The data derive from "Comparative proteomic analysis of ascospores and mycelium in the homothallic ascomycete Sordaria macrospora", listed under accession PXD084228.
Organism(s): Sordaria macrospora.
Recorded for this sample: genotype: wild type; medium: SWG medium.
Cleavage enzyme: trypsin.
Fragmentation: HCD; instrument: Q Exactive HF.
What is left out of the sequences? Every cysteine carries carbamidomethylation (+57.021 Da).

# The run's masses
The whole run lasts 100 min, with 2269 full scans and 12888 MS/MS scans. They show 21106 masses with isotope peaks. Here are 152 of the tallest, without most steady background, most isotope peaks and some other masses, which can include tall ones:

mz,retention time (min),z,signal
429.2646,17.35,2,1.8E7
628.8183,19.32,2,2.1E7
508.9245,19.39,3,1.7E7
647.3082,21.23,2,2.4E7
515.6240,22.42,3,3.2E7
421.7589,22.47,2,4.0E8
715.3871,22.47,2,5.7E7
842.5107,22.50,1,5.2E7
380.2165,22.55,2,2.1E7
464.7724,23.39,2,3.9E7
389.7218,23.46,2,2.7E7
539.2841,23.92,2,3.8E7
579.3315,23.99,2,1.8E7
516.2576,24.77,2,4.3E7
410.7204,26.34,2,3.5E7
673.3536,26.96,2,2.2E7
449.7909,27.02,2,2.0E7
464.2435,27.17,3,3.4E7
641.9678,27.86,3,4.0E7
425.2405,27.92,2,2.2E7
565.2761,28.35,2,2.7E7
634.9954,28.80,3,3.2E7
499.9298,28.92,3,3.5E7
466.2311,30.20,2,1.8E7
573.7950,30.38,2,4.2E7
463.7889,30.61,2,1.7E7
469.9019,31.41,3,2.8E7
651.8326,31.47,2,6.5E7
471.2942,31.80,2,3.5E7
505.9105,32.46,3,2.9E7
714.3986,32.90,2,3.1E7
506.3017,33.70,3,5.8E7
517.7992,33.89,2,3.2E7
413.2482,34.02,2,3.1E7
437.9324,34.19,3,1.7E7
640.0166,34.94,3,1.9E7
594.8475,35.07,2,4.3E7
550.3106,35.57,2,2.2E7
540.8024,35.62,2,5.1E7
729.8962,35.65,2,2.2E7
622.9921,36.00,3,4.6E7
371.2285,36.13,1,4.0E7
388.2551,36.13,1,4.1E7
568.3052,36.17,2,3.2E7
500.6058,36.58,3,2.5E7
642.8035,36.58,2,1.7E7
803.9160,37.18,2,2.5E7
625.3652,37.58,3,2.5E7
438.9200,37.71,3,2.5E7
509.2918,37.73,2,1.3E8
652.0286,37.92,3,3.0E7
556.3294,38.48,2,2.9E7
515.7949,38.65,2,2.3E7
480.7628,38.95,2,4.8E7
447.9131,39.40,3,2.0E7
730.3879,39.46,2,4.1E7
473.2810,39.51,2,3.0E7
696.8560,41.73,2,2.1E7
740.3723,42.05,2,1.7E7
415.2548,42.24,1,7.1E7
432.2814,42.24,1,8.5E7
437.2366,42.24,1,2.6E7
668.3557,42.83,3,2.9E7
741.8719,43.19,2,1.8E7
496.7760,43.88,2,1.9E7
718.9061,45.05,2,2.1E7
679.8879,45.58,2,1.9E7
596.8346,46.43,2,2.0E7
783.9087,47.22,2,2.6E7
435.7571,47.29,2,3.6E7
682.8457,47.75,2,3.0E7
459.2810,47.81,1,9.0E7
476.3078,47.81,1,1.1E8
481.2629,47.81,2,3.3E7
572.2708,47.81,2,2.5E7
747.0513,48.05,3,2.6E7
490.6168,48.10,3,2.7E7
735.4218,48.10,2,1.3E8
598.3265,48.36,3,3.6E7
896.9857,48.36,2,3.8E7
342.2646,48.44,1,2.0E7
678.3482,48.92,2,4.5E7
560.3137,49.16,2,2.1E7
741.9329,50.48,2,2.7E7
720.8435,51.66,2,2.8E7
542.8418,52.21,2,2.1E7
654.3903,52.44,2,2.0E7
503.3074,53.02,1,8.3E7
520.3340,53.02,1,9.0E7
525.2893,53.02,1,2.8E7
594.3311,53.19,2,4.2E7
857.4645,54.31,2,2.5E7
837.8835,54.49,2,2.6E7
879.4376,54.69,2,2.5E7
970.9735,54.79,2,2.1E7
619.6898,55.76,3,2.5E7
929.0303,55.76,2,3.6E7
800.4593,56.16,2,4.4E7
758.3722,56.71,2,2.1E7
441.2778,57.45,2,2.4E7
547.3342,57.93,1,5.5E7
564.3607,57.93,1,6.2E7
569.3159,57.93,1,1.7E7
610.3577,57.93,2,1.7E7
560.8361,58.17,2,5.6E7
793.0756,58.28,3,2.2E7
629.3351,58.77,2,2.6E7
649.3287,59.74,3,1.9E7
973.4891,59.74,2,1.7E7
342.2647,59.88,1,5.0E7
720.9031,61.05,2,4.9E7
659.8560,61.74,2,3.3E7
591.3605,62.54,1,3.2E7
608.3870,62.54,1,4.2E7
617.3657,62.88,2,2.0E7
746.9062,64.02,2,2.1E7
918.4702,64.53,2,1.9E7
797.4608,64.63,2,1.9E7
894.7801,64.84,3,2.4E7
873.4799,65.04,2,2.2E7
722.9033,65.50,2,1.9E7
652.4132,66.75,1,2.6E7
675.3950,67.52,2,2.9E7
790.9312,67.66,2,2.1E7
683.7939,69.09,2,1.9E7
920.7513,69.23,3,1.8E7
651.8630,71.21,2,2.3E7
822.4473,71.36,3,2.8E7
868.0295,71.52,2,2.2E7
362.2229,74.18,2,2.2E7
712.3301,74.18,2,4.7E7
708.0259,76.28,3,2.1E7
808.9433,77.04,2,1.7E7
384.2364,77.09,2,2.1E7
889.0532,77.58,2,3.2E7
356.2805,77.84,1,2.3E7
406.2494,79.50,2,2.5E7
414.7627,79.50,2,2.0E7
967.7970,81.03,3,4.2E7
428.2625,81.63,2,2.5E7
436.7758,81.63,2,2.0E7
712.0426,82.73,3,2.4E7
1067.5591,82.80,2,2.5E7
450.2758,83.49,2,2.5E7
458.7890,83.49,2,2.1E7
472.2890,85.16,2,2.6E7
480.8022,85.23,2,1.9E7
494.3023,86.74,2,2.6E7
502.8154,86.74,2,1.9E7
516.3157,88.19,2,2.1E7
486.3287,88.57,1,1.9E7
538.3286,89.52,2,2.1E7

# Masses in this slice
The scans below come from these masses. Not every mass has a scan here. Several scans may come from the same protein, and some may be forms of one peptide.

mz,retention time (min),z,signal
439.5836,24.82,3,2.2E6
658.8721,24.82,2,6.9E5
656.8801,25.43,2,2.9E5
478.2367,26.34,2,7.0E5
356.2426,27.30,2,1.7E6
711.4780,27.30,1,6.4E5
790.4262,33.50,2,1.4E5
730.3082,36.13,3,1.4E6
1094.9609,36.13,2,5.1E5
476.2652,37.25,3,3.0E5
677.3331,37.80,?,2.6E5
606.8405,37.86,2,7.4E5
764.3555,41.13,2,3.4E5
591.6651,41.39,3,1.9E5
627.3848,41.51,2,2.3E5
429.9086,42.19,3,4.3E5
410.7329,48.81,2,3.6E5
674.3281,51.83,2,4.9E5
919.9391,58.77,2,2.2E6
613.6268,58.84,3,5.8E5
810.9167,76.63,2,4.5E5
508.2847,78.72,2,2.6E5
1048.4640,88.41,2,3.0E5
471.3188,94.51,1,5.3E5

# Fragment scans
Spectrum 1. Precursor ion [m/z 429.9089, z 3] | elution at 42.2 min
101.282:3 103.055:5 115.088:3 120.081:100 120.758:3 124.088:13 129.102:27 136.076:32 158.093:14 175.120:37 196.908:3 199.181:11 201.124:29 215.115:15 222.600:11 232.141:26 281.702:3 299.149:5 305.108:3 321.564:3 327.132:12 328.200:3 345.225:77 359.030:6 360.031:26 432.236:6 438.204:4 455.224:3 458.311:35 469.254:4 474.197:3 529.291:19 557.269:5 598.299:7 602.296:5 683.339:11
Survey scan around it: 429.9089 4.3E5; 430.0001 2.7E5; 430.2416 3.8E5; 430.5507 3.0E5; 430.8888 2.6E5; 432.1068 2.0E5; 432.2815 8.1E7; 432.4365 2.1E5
Best candidate: DIKPDNFLIGR
Confidence: 85%
Annotation: imm. F (120.081); y3 (345.225); y1 (175.120); y4 (458.311); a2 (201.124); y2 (232.141); y2-NH3 (215.115); y1-NH3 (158.093); internal-PDN (327.132); b6 (683.339); y3-NH3 (328.200); internal-KPDN (455.224)

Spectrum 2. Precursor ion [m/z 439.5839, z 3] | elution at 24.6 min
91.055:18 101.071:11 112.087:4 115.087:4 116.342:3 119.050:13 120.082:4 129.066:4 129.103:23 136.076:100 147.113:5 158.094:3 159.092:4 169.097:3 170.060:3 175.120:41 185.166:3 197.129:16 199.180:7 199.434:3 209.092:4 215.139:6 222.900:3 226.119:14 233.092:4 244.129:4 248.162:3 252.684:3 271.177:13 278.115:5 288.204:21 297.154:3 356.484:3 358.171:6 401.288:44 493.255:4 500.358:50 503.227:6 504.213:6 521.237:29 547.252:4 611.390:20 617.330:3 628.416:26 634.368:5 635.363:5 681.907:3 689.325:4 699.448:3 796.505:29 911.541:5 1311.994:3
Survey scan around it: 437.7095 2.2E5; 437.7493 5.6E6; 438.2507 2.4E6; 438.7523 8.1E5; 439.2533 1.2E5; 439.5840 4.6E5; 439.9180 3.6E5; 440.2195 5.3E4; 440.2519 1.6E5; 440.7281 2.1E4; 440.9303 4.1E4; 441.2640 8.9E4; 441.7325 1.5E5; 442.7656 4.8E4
Best candidate: YNKDPAQVLLR
Confidence: 99%
Annotation: imm. Y (136.076); y4 (500.358); y3 (401.288); y1 (175.120); y7 (796.505); b4 (521.237); y5 (628.416); y2 (288.204); y5-NH3 (611.390); y2-NH3 (271.177); imm. Q (101.071); internal-NKD (358.171); b4-NH3 (504.213); b4-H2O (503.227); b2 (278.115); y8 (911.541); internal-KD (244.129); imm. R-NH3 (112.087); b6 (689.325); y6 (699.448); y1-NH3 (158.094); internal-PA (169.097)

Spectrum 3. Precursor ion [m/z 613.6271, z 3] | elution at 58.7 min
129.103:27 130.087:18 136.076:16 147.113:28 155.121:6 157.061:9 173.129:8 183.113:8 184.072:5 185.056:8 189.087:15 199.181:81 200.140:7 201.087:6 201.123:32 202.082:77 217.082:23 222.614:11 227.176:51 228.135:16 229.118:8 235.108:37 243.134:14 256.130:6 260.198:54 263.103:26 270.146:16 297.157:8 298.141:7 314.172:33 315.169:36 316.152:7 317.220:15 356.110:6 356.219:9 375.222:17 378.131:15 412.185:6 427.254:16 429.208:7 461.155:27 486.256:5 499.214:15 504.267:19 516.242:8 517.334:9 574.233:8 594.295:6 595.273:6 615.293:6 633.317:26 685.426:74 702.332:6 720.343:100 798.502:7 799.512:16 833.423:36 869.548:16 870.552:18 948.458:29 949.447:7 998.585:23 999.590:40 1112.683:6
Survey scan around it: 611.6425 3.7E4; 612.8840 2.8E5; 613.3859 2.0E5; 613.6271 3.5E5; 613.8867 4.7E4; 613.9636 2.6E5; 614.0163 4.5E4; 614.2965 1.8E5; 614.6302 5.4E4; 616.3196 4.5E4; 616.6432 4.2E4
Best candidate: SNLNSLDFDLSEEDLK
Confidence: 99%
Annotation: y6 (720.343); b2 (202.082); y2 (260.198); y7 (833.423); b3 (315.169); y8 (948.458); y1 (147.113); y1-H2O (129.103); internal-SEED (461.155); y5 (633.317); y4 (504.267); y1-NH3 (130.087); y3 (375.222); b5-NH3 (499.214); internal-DFD (378.131); b5 (516.242); b3-H2O (297.157); b2-NH3 (185.056); b4 (429.208); b3-NH3 (298.141); internal-SLD (316.152); y5-H2O (615.293); b4-NH3 (412.185); y6-H2O (702.332); y4-H2O (486.256); b2-H2O (184.072)
Probable second peptide in the scan: ILEALPASLGLK (2+), giving b2 (227.176); y3 (317.220); b3 (356.219); b4 (427.254); y5 (517.334); y7 (685.426); y9 (869.548); y10 (998.585)

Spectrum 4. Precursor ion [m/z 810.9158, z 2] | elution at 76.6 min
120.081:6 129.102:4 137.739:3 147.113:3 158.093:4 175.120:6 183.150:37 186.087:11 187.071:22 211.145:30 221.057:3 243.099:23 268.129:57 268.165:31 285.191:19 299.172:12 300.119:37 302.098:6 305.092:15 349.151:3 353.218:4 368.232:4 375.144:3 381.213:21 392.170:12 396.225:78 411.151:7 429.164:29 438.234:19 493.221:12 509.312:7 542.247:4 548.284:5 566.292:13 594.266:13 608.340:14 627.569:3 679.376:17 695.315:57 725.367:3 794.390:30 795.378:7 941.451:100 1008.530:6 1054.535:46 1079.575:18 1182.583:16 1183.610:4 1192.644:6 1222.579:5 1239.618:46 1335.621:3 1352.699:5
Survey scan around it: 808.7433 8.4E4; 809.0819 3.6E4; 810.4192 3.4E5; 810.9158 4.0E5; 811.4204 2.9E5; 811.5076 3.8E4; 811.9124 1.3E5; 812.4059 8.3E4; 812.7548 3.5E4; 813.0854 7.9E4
Best candidate: (fo)-VDGEIASDVVYNAIK
Confidence: 85%
Annotation: b3 (300.119); b4 (429.164); b2 (243.099); y10 (1079.575); y5 (608.340); b4-H2O (411.151); y11 (1192.644); y9 (1008.530); b5 (542.247); y1-H2O (129.102); y1 (147.113)

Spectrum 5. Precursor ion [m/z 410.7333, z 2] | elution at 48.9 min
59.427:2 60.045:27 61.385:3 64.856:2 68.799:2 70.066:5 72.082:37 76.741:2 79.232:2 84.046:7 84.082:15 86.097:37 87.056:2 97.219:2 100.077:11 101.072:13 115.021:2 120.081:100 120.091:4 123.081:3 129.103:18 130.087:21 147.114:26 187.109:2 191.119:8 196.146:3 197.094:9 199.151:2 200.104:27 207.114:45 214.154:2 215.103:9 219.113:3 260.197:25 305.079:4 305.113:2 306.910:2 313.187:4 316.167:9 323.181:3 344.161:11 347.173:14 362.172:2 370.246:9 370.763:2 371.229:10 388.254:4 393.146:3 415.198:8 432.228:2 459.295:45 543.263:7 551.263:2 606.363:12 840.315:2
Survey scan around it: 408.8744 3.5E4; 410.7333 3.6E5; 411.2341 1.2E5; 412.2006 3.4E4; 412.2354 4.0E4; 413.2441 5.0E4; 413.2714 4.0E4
Best candidate: DFVAQLK
Confidence: 30%
Other contenders: DVFAQLK [15%]
Annotation, assuming the first: imm. F (120.081); y4 (459.295); imm. L/I (86.097); imm. V (72.082); internal-AQ (200.104); y1 (147.114); y2 (260.197); y1-NH3 (130.087); y1-H2O (129.103); imm. K-NH3 (84.082); imm. Q (101.072); b3-H2O (344.161); y3-NH3 (371.229); y3-H2O (370.246); b4-H2O (415.198); b5-H2O (543.263); imm. Q-NH3 (84.046); y3 (388.254); internal-AQL (313.187); b3 (362.172)

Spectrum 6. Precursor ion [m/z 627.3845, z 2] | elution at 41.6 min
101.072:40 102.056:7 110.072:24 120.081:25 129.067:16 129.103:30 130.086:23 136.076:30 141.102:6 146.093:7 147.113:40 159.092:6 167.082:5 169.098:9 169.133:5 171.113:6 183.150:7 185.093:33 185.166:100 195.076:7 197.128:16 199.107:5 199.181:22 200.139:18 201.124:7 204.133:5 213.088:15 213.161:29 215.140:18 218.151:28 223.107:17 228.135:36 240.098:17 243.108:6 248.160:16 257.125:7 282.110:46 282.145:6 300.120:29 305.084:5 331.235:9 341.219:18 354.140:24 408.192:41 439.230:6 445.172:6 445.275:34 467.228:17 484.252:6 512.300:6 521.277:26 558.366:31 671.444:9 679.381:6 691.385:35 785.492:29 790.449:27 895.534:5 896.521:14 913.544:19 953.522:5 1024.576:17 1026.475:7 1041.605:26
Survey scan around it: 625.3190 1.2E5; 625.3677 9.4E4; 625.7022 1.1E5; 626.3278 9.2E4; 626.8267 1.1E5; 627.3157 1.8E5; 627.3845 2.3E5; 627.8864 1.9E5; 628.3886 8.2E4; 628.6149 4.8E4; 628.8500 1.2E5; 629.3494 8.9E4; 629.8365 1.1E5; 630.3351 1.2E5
Best candidate: LVQQNLLNLAK
Confidence: 99%
Annotation: a2 (185.166); y1 (147.113); imm. Q (101.072); y4 (445.275); y5 (558.366); y1-H2O (129.103); b2 (213.161); y7 (785.492); y2 (218.151); y9 (1041.605); y1-NH3 (130.086); y8 (913.544); y2-H2O (200.139); b3 (341.219); y9-NH3 (1024.576); y8-NH3 (896.521); y3 (331.235); y6 (671.444); y2-NH3 (201.124); b6-NH3 (679.381); internal-QQNL (484.252)

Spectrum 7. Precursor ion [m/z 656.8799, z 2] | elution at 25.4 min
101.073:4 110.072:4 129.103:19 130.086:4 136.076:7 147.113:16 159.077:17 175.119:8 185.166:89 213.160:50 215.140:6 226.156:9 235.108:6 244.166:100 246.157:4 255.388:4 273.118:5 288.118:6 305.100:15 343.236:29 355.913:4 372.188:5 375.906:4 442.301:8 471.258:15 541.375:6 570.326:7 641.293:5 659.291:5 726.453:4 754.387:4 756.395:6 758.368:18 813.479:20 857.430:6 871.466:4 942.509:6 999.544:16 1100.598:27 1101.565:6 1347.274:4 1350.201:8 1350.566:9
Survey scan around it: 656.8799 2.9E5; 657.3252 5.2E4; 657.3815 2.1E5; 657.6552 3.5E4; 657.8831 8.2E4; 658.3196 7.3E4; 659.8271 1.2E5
Best candidate: VLTGESGQVVVPK
Confidence: 99%
Annotation: y2 (244.166); a2 (185.166); b2 (213.160); y3 (343.236); y11 (1100.598); y8 (813.479); y1-H2O (129.103); internal-TG (159.077); y1 (147.113); y10 (999.544); y2-H2O (226.156); y4 (442.301); internal-TGE (288.118); y5 (541.375); y9 (942.509); internal-LT (215.140); internal-SGQV (372.188); internal-SGQ (273.118); b8-H2O (754.387); b9 (871.466); y7 (726.453); y1-NH3 (130.086)

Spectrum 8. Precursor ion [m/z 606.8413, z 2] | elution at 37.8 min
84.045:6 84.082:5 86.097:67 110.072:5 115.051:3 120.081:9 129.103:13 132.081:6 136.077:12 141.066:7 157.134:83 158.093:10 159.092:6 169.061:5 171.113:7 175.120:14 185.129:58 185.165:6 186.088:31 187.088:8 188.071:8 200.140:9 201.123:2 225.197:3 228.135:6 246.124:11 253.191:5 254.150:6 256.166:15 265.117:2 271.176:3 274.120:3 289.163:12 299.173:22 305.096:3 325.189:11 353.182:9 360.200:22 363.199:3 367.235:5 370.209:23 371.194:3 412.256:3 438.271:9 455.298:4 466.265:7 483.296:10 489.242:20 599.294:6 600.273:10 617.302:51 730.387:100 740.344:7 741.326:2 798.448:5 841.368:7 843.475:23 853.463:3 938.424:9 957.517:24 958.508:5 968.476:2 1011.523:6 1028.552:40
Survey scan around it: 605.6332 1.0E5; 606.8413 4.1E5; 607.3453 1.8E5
Best candidate: AIANILQEAGGR
Confidence: 99%
Annotation: y7 (730.387); a2 (157.134); imm. L/I (86.097); b2 (185.129); y6 (617.302); y10 (1028.552); internal-AN (186.088); y9 (957.517); b4 (370.209); y8 (843.475); internal-IAN (299.173); y4 (360.200); y5 (489.242); b3 (256.166); y1 (175.120); y3 (289.163); y6-NH3 (600.273); y1-NH3 (158.093); b5 (483.296); internal-NI-CO (200.140); b4-NH3 (353.182); b5-NH3 (466.265); y10-NH3 (1011.523); internal-NI (228.135); imm. E-H2O (84.045); y6-H2O (599.294); a5 (455.298); internal-IANI (412.256); internal-GG (115.051); internal-LQE (371.194)

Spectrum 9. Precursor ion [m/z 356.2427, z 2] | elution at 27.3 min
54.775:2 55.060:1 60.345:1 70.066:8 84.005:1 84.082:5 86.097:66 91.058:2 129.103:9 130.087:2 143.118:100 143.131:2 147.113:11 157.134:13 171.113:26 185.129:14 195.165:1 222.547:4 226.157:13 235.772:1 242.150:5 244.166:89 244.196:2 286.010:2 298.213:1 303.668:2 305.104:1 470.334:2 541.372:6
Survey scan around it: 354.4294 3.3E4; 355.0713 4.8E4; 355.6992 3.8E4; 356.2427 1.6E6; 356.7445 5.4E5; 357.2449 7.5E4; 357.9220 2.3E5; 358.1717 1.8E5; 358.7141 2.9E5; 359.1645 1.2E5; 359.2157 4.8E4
Best candidate: GLAIIPK
Confidence: 95%
Annotation: a2 (143.118); y2 (244.166); imm. L/I (86.097); b2 (171.113); internal-LA (185.129); y2-H2O (226.157); internal-LA-CO (157.134); y1 (147.113); y1-H2O (129.103); imm. P (70.066); y5 (541.372); imm. K-NH3 (84.082); b3 (242.150); y4 (470.334); y1-NH3 (130.087); internal-LAI (298.213)

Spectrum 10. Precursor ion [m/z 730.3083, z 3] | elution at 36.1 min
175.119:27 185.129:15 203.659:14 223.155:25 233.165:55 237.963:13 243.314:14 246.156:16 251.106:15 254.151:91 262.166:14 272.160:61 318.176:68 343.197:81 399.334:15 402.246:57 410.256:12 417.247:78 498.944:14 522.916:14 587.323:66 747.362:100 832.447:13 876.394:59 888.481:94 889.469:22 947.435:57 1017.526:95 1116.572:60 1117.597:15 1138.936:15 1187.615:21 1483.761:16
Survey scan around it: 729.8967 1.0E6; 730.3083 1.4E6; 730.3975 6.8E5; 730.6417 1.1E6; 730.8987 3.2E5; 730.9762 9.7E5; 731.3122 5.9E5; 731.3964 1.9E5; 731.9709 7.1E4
Best candidate: LFDGACDYGNEAECGQGVAR
Confidence: 90%
Annotation: y7 (747.362); y6 (587.323); y8 (876.394); y9 (947.435); y4 (402.246); a2 (233.165); y1 (175.119); y2 (246.156)
Probable second peptide in the scan: GTIAVEGSDLVVNGK (2+), giving b3 (272.160); y3 (318.176); b4 (343.197); y4 (417.247); y9 (888.481); y10 (1017.526)

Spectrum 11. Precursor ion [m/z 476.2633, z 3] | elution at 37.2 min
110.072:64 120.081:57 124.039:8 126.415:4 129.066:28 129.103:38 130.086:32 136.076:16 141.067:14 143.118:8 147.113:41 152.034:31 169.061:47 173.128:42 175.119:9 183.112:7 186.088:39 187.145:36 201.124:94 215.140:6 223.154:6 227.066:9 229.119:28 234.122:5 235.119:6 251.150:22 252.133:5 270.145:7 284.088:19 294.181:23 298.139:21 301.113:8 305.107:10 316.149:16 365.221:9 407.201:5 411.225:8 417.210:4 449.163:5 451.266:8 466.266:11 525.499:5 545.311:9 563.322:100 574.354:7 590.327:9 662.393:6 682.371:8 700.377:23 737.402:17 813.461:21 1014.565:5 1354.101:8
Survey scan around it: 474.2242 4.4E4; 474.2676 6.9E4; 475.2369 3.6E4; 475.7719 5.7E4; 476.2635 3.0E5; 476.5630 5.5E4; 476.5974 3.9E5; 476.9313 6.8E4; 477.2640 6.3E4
Best candidate: GQDLSILHPTAFK
Confidence: 99%
Annotation: y5 (563.322); internal-LS (201.124); imm. H (110.072); imm. F (120.081); b2-NH3 (169.061); internal-LS-CO (173.128); y1 (147.113); b2 (186.088); y1-H2O (129.103); y1-NH3 (130.086); internal-DL (229.119); y2 (294.181); y6 (700.377); internal-LH (251.150); internal-DLS-H2O (298.139); y7 (813.461); b3-NH3 (284.088); internal-DLS (316.149); y4 (466.266); y3 (365.221); y5-H2O (545.311); b3 (301.113); y6-H2O (682.371); internal-SILH (451.266); internal-PTA (270.145); y3++ (183.112); internal-LH-CO (223.154); internal-HP (235.119); internal-PTA-H2O (252.133); internal-HPTA (407.201)

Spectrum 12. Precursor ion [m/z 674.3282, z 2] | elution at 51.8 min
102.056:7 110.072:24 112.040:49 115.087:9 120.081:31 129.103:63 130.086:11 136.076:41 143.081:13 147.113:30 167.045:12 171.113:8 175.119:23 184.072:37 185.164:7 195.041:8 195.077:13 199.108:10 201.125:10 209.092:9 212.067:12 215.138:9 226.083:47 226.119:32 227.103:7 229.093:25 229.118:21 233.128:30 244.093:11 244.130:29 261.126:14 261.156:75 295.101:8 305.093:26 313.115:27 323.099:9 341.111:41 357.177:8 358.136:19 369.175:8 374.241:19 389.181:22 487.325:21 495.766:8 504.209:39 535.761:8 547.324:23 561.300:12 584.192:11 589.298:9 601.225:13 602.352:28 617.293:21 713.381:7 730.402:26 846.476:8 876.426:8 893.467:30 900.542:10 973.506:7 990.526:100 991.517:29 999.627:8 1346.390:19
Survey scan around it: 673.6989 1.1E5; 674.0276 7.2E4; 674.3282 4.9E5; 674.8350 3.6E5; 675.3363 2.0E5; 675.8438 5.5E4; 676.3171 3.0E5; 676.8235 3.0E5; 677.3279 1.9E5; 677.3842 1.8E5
Best candidate: (ac)-SNNPYQDLLNK
Confidence: 90%
Annotation: y8 (990.526); y2 (261.156); y1-H2O (129.103); b2-H2O (226.083); b3-NH3 (341.111); imm. Y (136.076); internal-PYQD (504.209); internal-PY-CO (233.128); y7 (893.467); y1 (147.113); y2-NH3 (244.130); y5 (602.352); y6 (730.402); internal-NN (229.093); internal-PYQ (389.181); internal-DL (229.118); y4 (487.325); internal-PYQDL (617.293); y3 (374.241); b3 (358.136); internal-PY (261.126); b5-NH3 (601.225); b2 (244.093); y1-NH3 (130.086); internal-DL-CO (201.125); y8++ (495.766); internal-QDL (357.177); y8-NH3 (973.506); y6-NH3 (713.381); a1 (102.056)

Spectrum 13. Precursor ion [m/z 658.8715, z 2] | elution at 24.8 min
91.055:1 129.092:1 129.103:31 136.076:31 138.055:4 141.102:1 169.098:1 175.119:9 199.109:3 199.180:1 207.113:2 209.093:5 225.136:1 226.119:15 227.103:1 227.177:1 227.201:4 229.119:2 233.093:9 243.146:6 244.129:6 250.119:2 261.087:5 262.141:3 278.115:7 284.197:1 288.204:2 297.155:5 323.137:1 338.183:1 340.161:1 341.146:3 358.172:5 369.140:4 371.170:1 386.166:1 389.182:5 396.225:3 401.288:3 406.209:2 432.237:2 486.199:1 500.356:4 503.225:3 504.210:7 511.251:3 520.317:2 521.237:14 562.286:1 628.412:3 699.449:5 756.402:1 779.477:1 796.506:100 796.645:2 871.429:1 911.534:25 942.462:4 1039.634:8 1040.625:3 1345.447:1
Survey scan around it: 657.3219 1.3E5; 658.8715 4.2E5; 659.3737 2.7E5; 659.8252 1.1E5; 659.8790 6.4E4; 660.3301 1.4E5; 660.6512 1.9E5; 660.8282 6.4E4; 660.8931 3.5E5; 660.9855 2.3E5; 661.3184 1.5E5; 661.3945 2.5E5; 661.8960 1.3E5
The same neutral mass as scan 2, in a different charge state and at about the same time. Shared peaks include scan 2's y1, y2, y3, y4, y5, y6, y7 and y8.
Best candidate: YNKDPAQVLLR
Confidence: 99%
Annotation: y7 (796.506); imm. Y (136.076); y8 (911.534); b4 (521.237); y1 (175.119); y9 (1039.634); b4-NH3 (504.210); b2 (278.115); internal-NK (243.146); internal-KD (244.129); y6 (699.449); internal-NKD (358.172); b2-NH3 (261.087); internal-PAQ (297.155); b3-NH3 (389.182); y4 (500.356); y5 (628.412); y3 (401.288); b4-H2O (503.225); internal-PAQV (396.225); y9++ (520.317); y2 (288.204); b3 (406.209); a2 (250.119); internal-LL-CO (199.180); internal-LL (227.177); internal-PA-CO (141.102); internal-PA (169.098); y7-NH3 (779.477)

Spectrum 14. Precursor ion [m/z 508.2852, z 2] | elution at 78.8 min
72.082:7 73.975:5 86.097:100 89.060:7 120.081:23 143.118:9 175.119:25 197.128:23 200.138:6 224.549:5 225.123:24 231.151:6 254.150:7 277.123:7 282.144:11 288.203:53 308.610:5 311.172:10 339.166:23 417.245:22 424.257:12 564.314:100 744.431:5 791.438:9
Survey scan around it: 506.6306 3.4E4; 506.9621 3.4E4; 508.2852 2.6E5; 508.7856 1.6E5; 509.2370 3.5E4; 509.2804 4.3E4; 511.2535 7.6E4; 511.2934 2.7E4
Best candidate: (pyro)-QLGGIFELR
Confidence: 99%
Annotation: imm. L/I (86.097); y4 (564.314); y2 (288.203); y1 (175.119); b2 (225.123); imm. F (120.081); a2 (197.128); b4 (339.166); y3 (417.245); b3 (282.144); a4 (311.172); y7 (791.438); a3 (254.150)

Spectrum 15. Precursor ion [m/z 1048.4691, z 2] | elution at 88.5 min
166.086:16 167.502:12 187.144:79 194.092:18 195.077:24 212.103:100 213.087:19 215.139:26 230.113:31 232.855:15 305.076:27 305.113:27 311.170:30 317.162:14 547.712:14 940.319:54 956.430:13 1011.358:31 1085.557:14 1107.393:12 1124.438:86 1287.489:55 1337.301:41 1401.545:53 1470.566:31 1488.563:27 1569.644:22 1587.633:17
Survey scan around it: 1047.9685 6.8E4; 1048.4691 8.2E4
Best candidate: no peptide assigned

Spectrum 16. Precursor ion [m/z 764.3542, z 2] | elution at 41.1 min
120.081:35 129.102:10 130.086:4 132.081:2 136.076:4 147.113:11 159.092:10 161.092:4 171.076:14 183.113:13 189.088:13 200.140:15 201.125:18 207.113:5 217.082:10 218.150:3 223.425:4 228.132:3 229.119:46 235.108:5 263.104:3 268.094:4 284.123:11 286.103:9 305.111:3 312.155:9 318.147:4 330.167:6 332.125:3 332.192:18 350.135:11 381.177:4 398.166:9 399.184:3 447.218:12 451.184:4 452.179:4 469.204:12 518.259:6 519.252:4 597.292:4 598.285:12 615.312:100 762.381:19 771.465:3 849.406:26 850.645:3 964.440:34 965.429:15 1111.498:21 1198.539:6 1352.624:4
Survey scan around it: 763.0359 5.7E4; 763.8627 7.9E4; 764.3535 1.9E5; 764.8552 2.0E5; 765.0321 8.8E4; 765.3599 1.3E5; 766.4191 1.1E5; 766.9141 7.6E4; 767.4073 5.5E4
Best candidate: LDTSFDSFPADNAK
Confidence: 99%
Annotation: y6 (615.312); b2 (229.119); imm. F (120.081); y9 (964.440); y8 (849.406); y10 (1111.498); y7 (762.381); a2 (201.125); y3 (332.192); y2-H2O (200.140); internal-TS-H2O (171.076); internal-TS (189.088); y4 (447.218); y6-NH3 (598.285); internal-PADNA (469.204); internal-PAD (284.123); y1 (147.113); internal-SFD (350.135); y1-H2O (129.102); internal-DT (217.082); internal-PADN (398.166); b3-H2O (312.155); b3 (330.167); y11 (1198.539); y5 (518.259); internal-SF-CO (207.113); internal-SF (235.108); internal-DTSF (451.184); y1-NH3 (130.086); y6-H2O (597.292); internal-TS-CO (161.092); b4-H2O (399.184); internal-SFD-H2O (332.125); internal-FD (263.104); y2 (218.150)

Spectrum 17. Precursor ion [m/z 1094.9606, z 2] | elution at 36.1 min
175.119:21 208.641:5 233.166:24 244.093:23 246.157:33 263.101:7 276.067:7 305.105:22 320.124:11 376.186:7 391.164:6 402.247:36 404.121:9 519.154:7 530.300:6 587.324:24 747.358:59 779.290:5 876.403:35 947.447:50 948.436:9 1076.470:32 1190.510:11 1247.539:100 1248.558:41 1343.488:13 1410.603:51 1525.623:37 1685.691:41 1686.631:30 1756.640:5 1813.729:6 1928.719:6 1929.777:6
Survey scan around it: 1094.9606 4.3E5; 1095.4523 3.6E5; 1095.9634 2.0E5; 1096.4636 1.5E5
The same neutral mass as scan 10, at another charge and at about the same time. Recurring here: that scan's y1, y2, y4, y6, y7, y8 and y9.
Best candidate: LFDGACDYGNEAECGQGVAR
Confidence: 99%
Annotation: y12 (1247.539); y7 (747.358); y13 (1410.603); y9 (947.447); y15 (1685.691); y14 (1525.623); y4 (402.247); y8 (876.403); y2 (246.157); y10 (1076.470); a2 (233.166); y6 (587.324); internal-NE (244.093); y1 (175.119); y11 (1190.510); internal-FDG (320.124); internal-DGAC (404.121); b3 (376.186); internal-FD (263.101); y17 (1813.729); y18 (1928.719); y5 (530.300); b7 (779.290)

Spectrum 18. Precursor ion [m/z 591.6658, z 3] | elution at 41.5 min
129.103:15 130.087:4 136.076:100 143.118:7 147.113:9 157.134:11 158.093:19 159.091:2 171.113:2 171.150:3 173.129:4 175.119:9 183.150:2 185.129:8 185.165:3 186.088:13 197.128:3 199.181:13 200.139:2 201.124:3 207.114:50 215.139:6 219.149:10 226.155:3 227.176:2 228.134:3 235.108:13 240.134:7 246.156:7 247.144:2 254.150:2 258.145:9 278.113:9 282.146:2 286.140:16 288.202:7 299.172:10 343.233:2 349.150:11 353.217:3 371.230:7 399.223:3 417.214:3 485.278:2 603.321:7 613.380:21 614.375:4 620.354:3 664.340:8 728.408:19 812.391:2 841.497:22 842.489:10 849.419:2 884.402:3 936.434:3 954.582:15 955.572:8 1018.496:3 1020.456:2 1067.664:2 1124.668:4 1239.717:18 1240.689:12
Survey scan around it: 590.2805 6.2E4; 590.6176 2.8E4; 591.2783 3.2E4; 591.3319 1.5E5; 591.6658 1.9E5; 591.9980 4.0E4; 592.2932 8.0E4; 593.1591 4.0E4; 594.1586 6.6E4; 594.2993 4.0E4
Best candidate: AYNALN(deam)GLLIDNRPVK as its M+1 isotope
Confidence: 90%
Annotation: imm. Y (136.076); a2 (207.114); y7 (841.497); y5 (613.380); y6 (728.408); internal-NA-CO (158.093); y11 (1239.717); internal-LN(deam)G (286.140); y8 (954.582); y1-H2O (129.103); b2 (235.108); internal-NA (186.088); internal-LL-CO (199.181); internal-AL-CO (157.134); b3 (349.150); internal-NAL (299.172); y1 (147.113); internal-YN (278.113); internal-AL (185.129); internal-GL-CO (143.118); y1-NH3 (130.087); y10 (1124.668); y11++ (620.354); internal-PV (197.128); internal-LN(deam)GL (399.223); y3 (343.233); y9 (1067.664); internal-GL (171.113); internal-LL (227.176)

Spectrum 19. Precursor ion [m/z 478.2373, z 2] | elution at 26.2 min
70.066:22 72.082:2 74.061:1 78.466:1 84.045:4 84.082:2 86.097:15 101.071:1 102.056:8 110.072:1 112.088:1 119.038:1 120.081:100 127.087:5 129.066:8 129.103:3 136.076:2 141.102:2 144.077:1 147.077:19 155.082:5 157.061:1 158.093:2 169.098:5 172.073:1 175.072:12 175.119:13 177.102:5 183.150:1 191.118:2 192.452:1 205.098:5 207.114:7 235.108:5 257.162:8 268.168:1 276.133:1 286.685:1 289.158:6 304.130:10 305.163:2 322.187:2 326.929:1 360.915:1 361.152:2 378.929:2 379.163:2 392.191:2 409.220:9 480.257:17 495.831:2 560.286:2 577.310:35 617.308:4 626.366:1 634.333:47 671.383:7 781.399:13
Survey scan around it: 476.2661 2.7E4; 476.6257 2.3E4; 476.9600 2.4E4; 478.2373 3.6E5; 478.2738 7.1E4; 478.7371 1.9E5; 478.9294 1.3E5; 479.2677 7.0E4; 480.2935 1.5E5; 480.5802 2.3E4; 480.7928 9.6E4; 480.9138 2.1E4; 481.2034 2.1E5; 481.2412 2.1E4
Best candidate: SSFGPASFR
Confidence: 99%
Annotation: imm. F (120.081); y6 (634.333); y5 (577.310); imm. P (70.066); a2 (147.077); y4 (480.257); y7 (781.399); y1 (175.119); b2 (175.072); b3-H2O (304.130); y3 (409.220); internal-SF-CO (207.114); y5++ (289.158); internal-SF (235.108); internal-FG (205.098); internal-FG-CO (177.102); internal-GP-CO (127.087); internal-PA (169.098); internal-GP (155.082); y6-NH3 (617.308); y2 (322.187); y1-NH3 (158.093); y5-NH3 (560.286); y2-NH3 (305.163); b4 (379.163); b4-H2O (361.152); y3-NH3 (392.191); internal-PA-CO (141.102); b2-H2O (157.061); imm. R-NH3 (112.088)

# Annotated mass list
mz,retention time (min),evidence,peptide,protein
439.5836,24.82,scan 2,YNKDPAQVLLR,NADP-dependent oxidoreductase domain-containing protein (A0A8S8ZGR5)
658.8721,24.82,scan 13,YNKDPAQVLLR,NADP-dependent oxidoreductase domain-containing protein (A0A8S8ZGR5)
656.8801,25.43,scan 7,VLTGESGQVVVPK,Short-chain dehydrogenase/reductase 3 (A0A8S8ZT42)
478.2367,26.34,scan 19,SSFGPASFR,NADP-dependent oxidoreductase domain-containing protein (A0A8S8ZGR5)
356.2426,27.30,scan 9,GLAIIPK,NADP-dependent oxidoreductase domain-containing protein (A0A8S8ZGR5)
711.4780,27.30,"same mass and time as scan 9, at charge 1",GLAIIPK,NADP-dependent oxidoreductase domain-containing protein (A0A8S8ZGR5)
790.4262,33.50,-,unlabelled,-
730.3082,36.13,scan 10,LFDGACDYGNEAECGQGVAR,NADP-dependent oxidoreductase domain-containing protein (A0A8S8ZGR5)
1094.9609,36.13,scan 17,LFDGACDYGNEAECGQGVAR,NADP-dependent oxidoreductase domain-containing protein (A0A8S8ZGR5)
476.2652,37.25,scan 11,GQDLSILHPTAFK,Short-chain dehydrogenase/reductase 3 (A0A8S8ZT42)
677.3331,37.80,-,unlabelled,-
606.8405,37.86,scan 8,AIANILQEAGGR,Prohibitin (A0A8S9A2J0)
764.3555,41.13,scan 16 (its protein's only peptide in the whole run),LDTSFDSFPADNAK,Gfo/Idh/MocA-like oxidoreductase N-terminal domain-containing protein (A0A8S8ZXE7) (rests on one peptide)
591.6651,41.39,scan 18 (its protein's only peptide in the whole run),AYNALN(deam)GLLIDNRPVK as its M+1 isotope,RRM domain-containing protein (A0A8S8ZGJ9) (rests on one peptide)
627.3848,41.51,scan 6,LVQQNLLNLAK,NADP-dependent oxidoreductase domain-containing protein (A0A8S8ZGR5)
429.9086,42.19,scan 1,DIKPDNFLIGR,non-specific serine/threonine protein kinase (A0A8S8ZRN2)
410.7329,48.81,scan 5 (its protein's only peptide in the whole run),DFVAQLK (only a guess),"C2H2-type domain-containing protein (A0A8S9A5X6), if the peptide is right (rests on one peptide)"
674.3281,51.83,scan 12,(ac)-SNNPYQDLLNK,Prohibitin (A0A8S9A2J0)
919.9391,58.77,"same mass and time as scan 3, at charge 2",SNLNSLDFDLSEEDLK,NADP-dependent oxidoreductase domain-containing protein (A0A8S8ZGR5)
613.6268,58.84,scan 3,SNLNSLDFDLSEEDLK,NADP-dependent oxidoreductase domain-containing protein (A0A8S8ZGR5)
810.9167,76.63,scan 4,(fo)-VDGEIASDVVYNAIK,NADP-dependent oxidoreductase domain-containing protein (A0A8S8ZGR5)
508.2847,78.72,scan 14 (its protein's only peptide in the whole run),(pyro)-QLGGIFELR,NIPSNAP domain-containing protein (A0A8S8ZKG7) (rests on one peptide)
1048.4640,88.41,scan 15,unlabelled,-
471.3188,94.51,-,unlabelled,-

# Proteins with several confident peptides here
- Scans 2, 3, 4, 6, 9, 10, 13, 17 and 19: 7 peptides of NADP-dependent oxidoreductase domain-containing protein (SMACR_04649, A0A8S8ZGR5). These scans cover residues 134-148, 153-172, 306-316, 326-334, 360-370, 376-382 and 391-406 of its 433 residues.
- Scans 7 and 11: 2 peptides of Short-chain dehydrogenase/reductase 3 (SMACR_00403, A0A8S8ZT42). These scans cover residues 45-57 and 302-314 of its 379 residues.
- Scans 8 and 12: 2 peptides of Prohibitin (SMACR_04588, A0A8S9A2J0). These scans cover residues 2-12 and 276-287 of its 310 residues.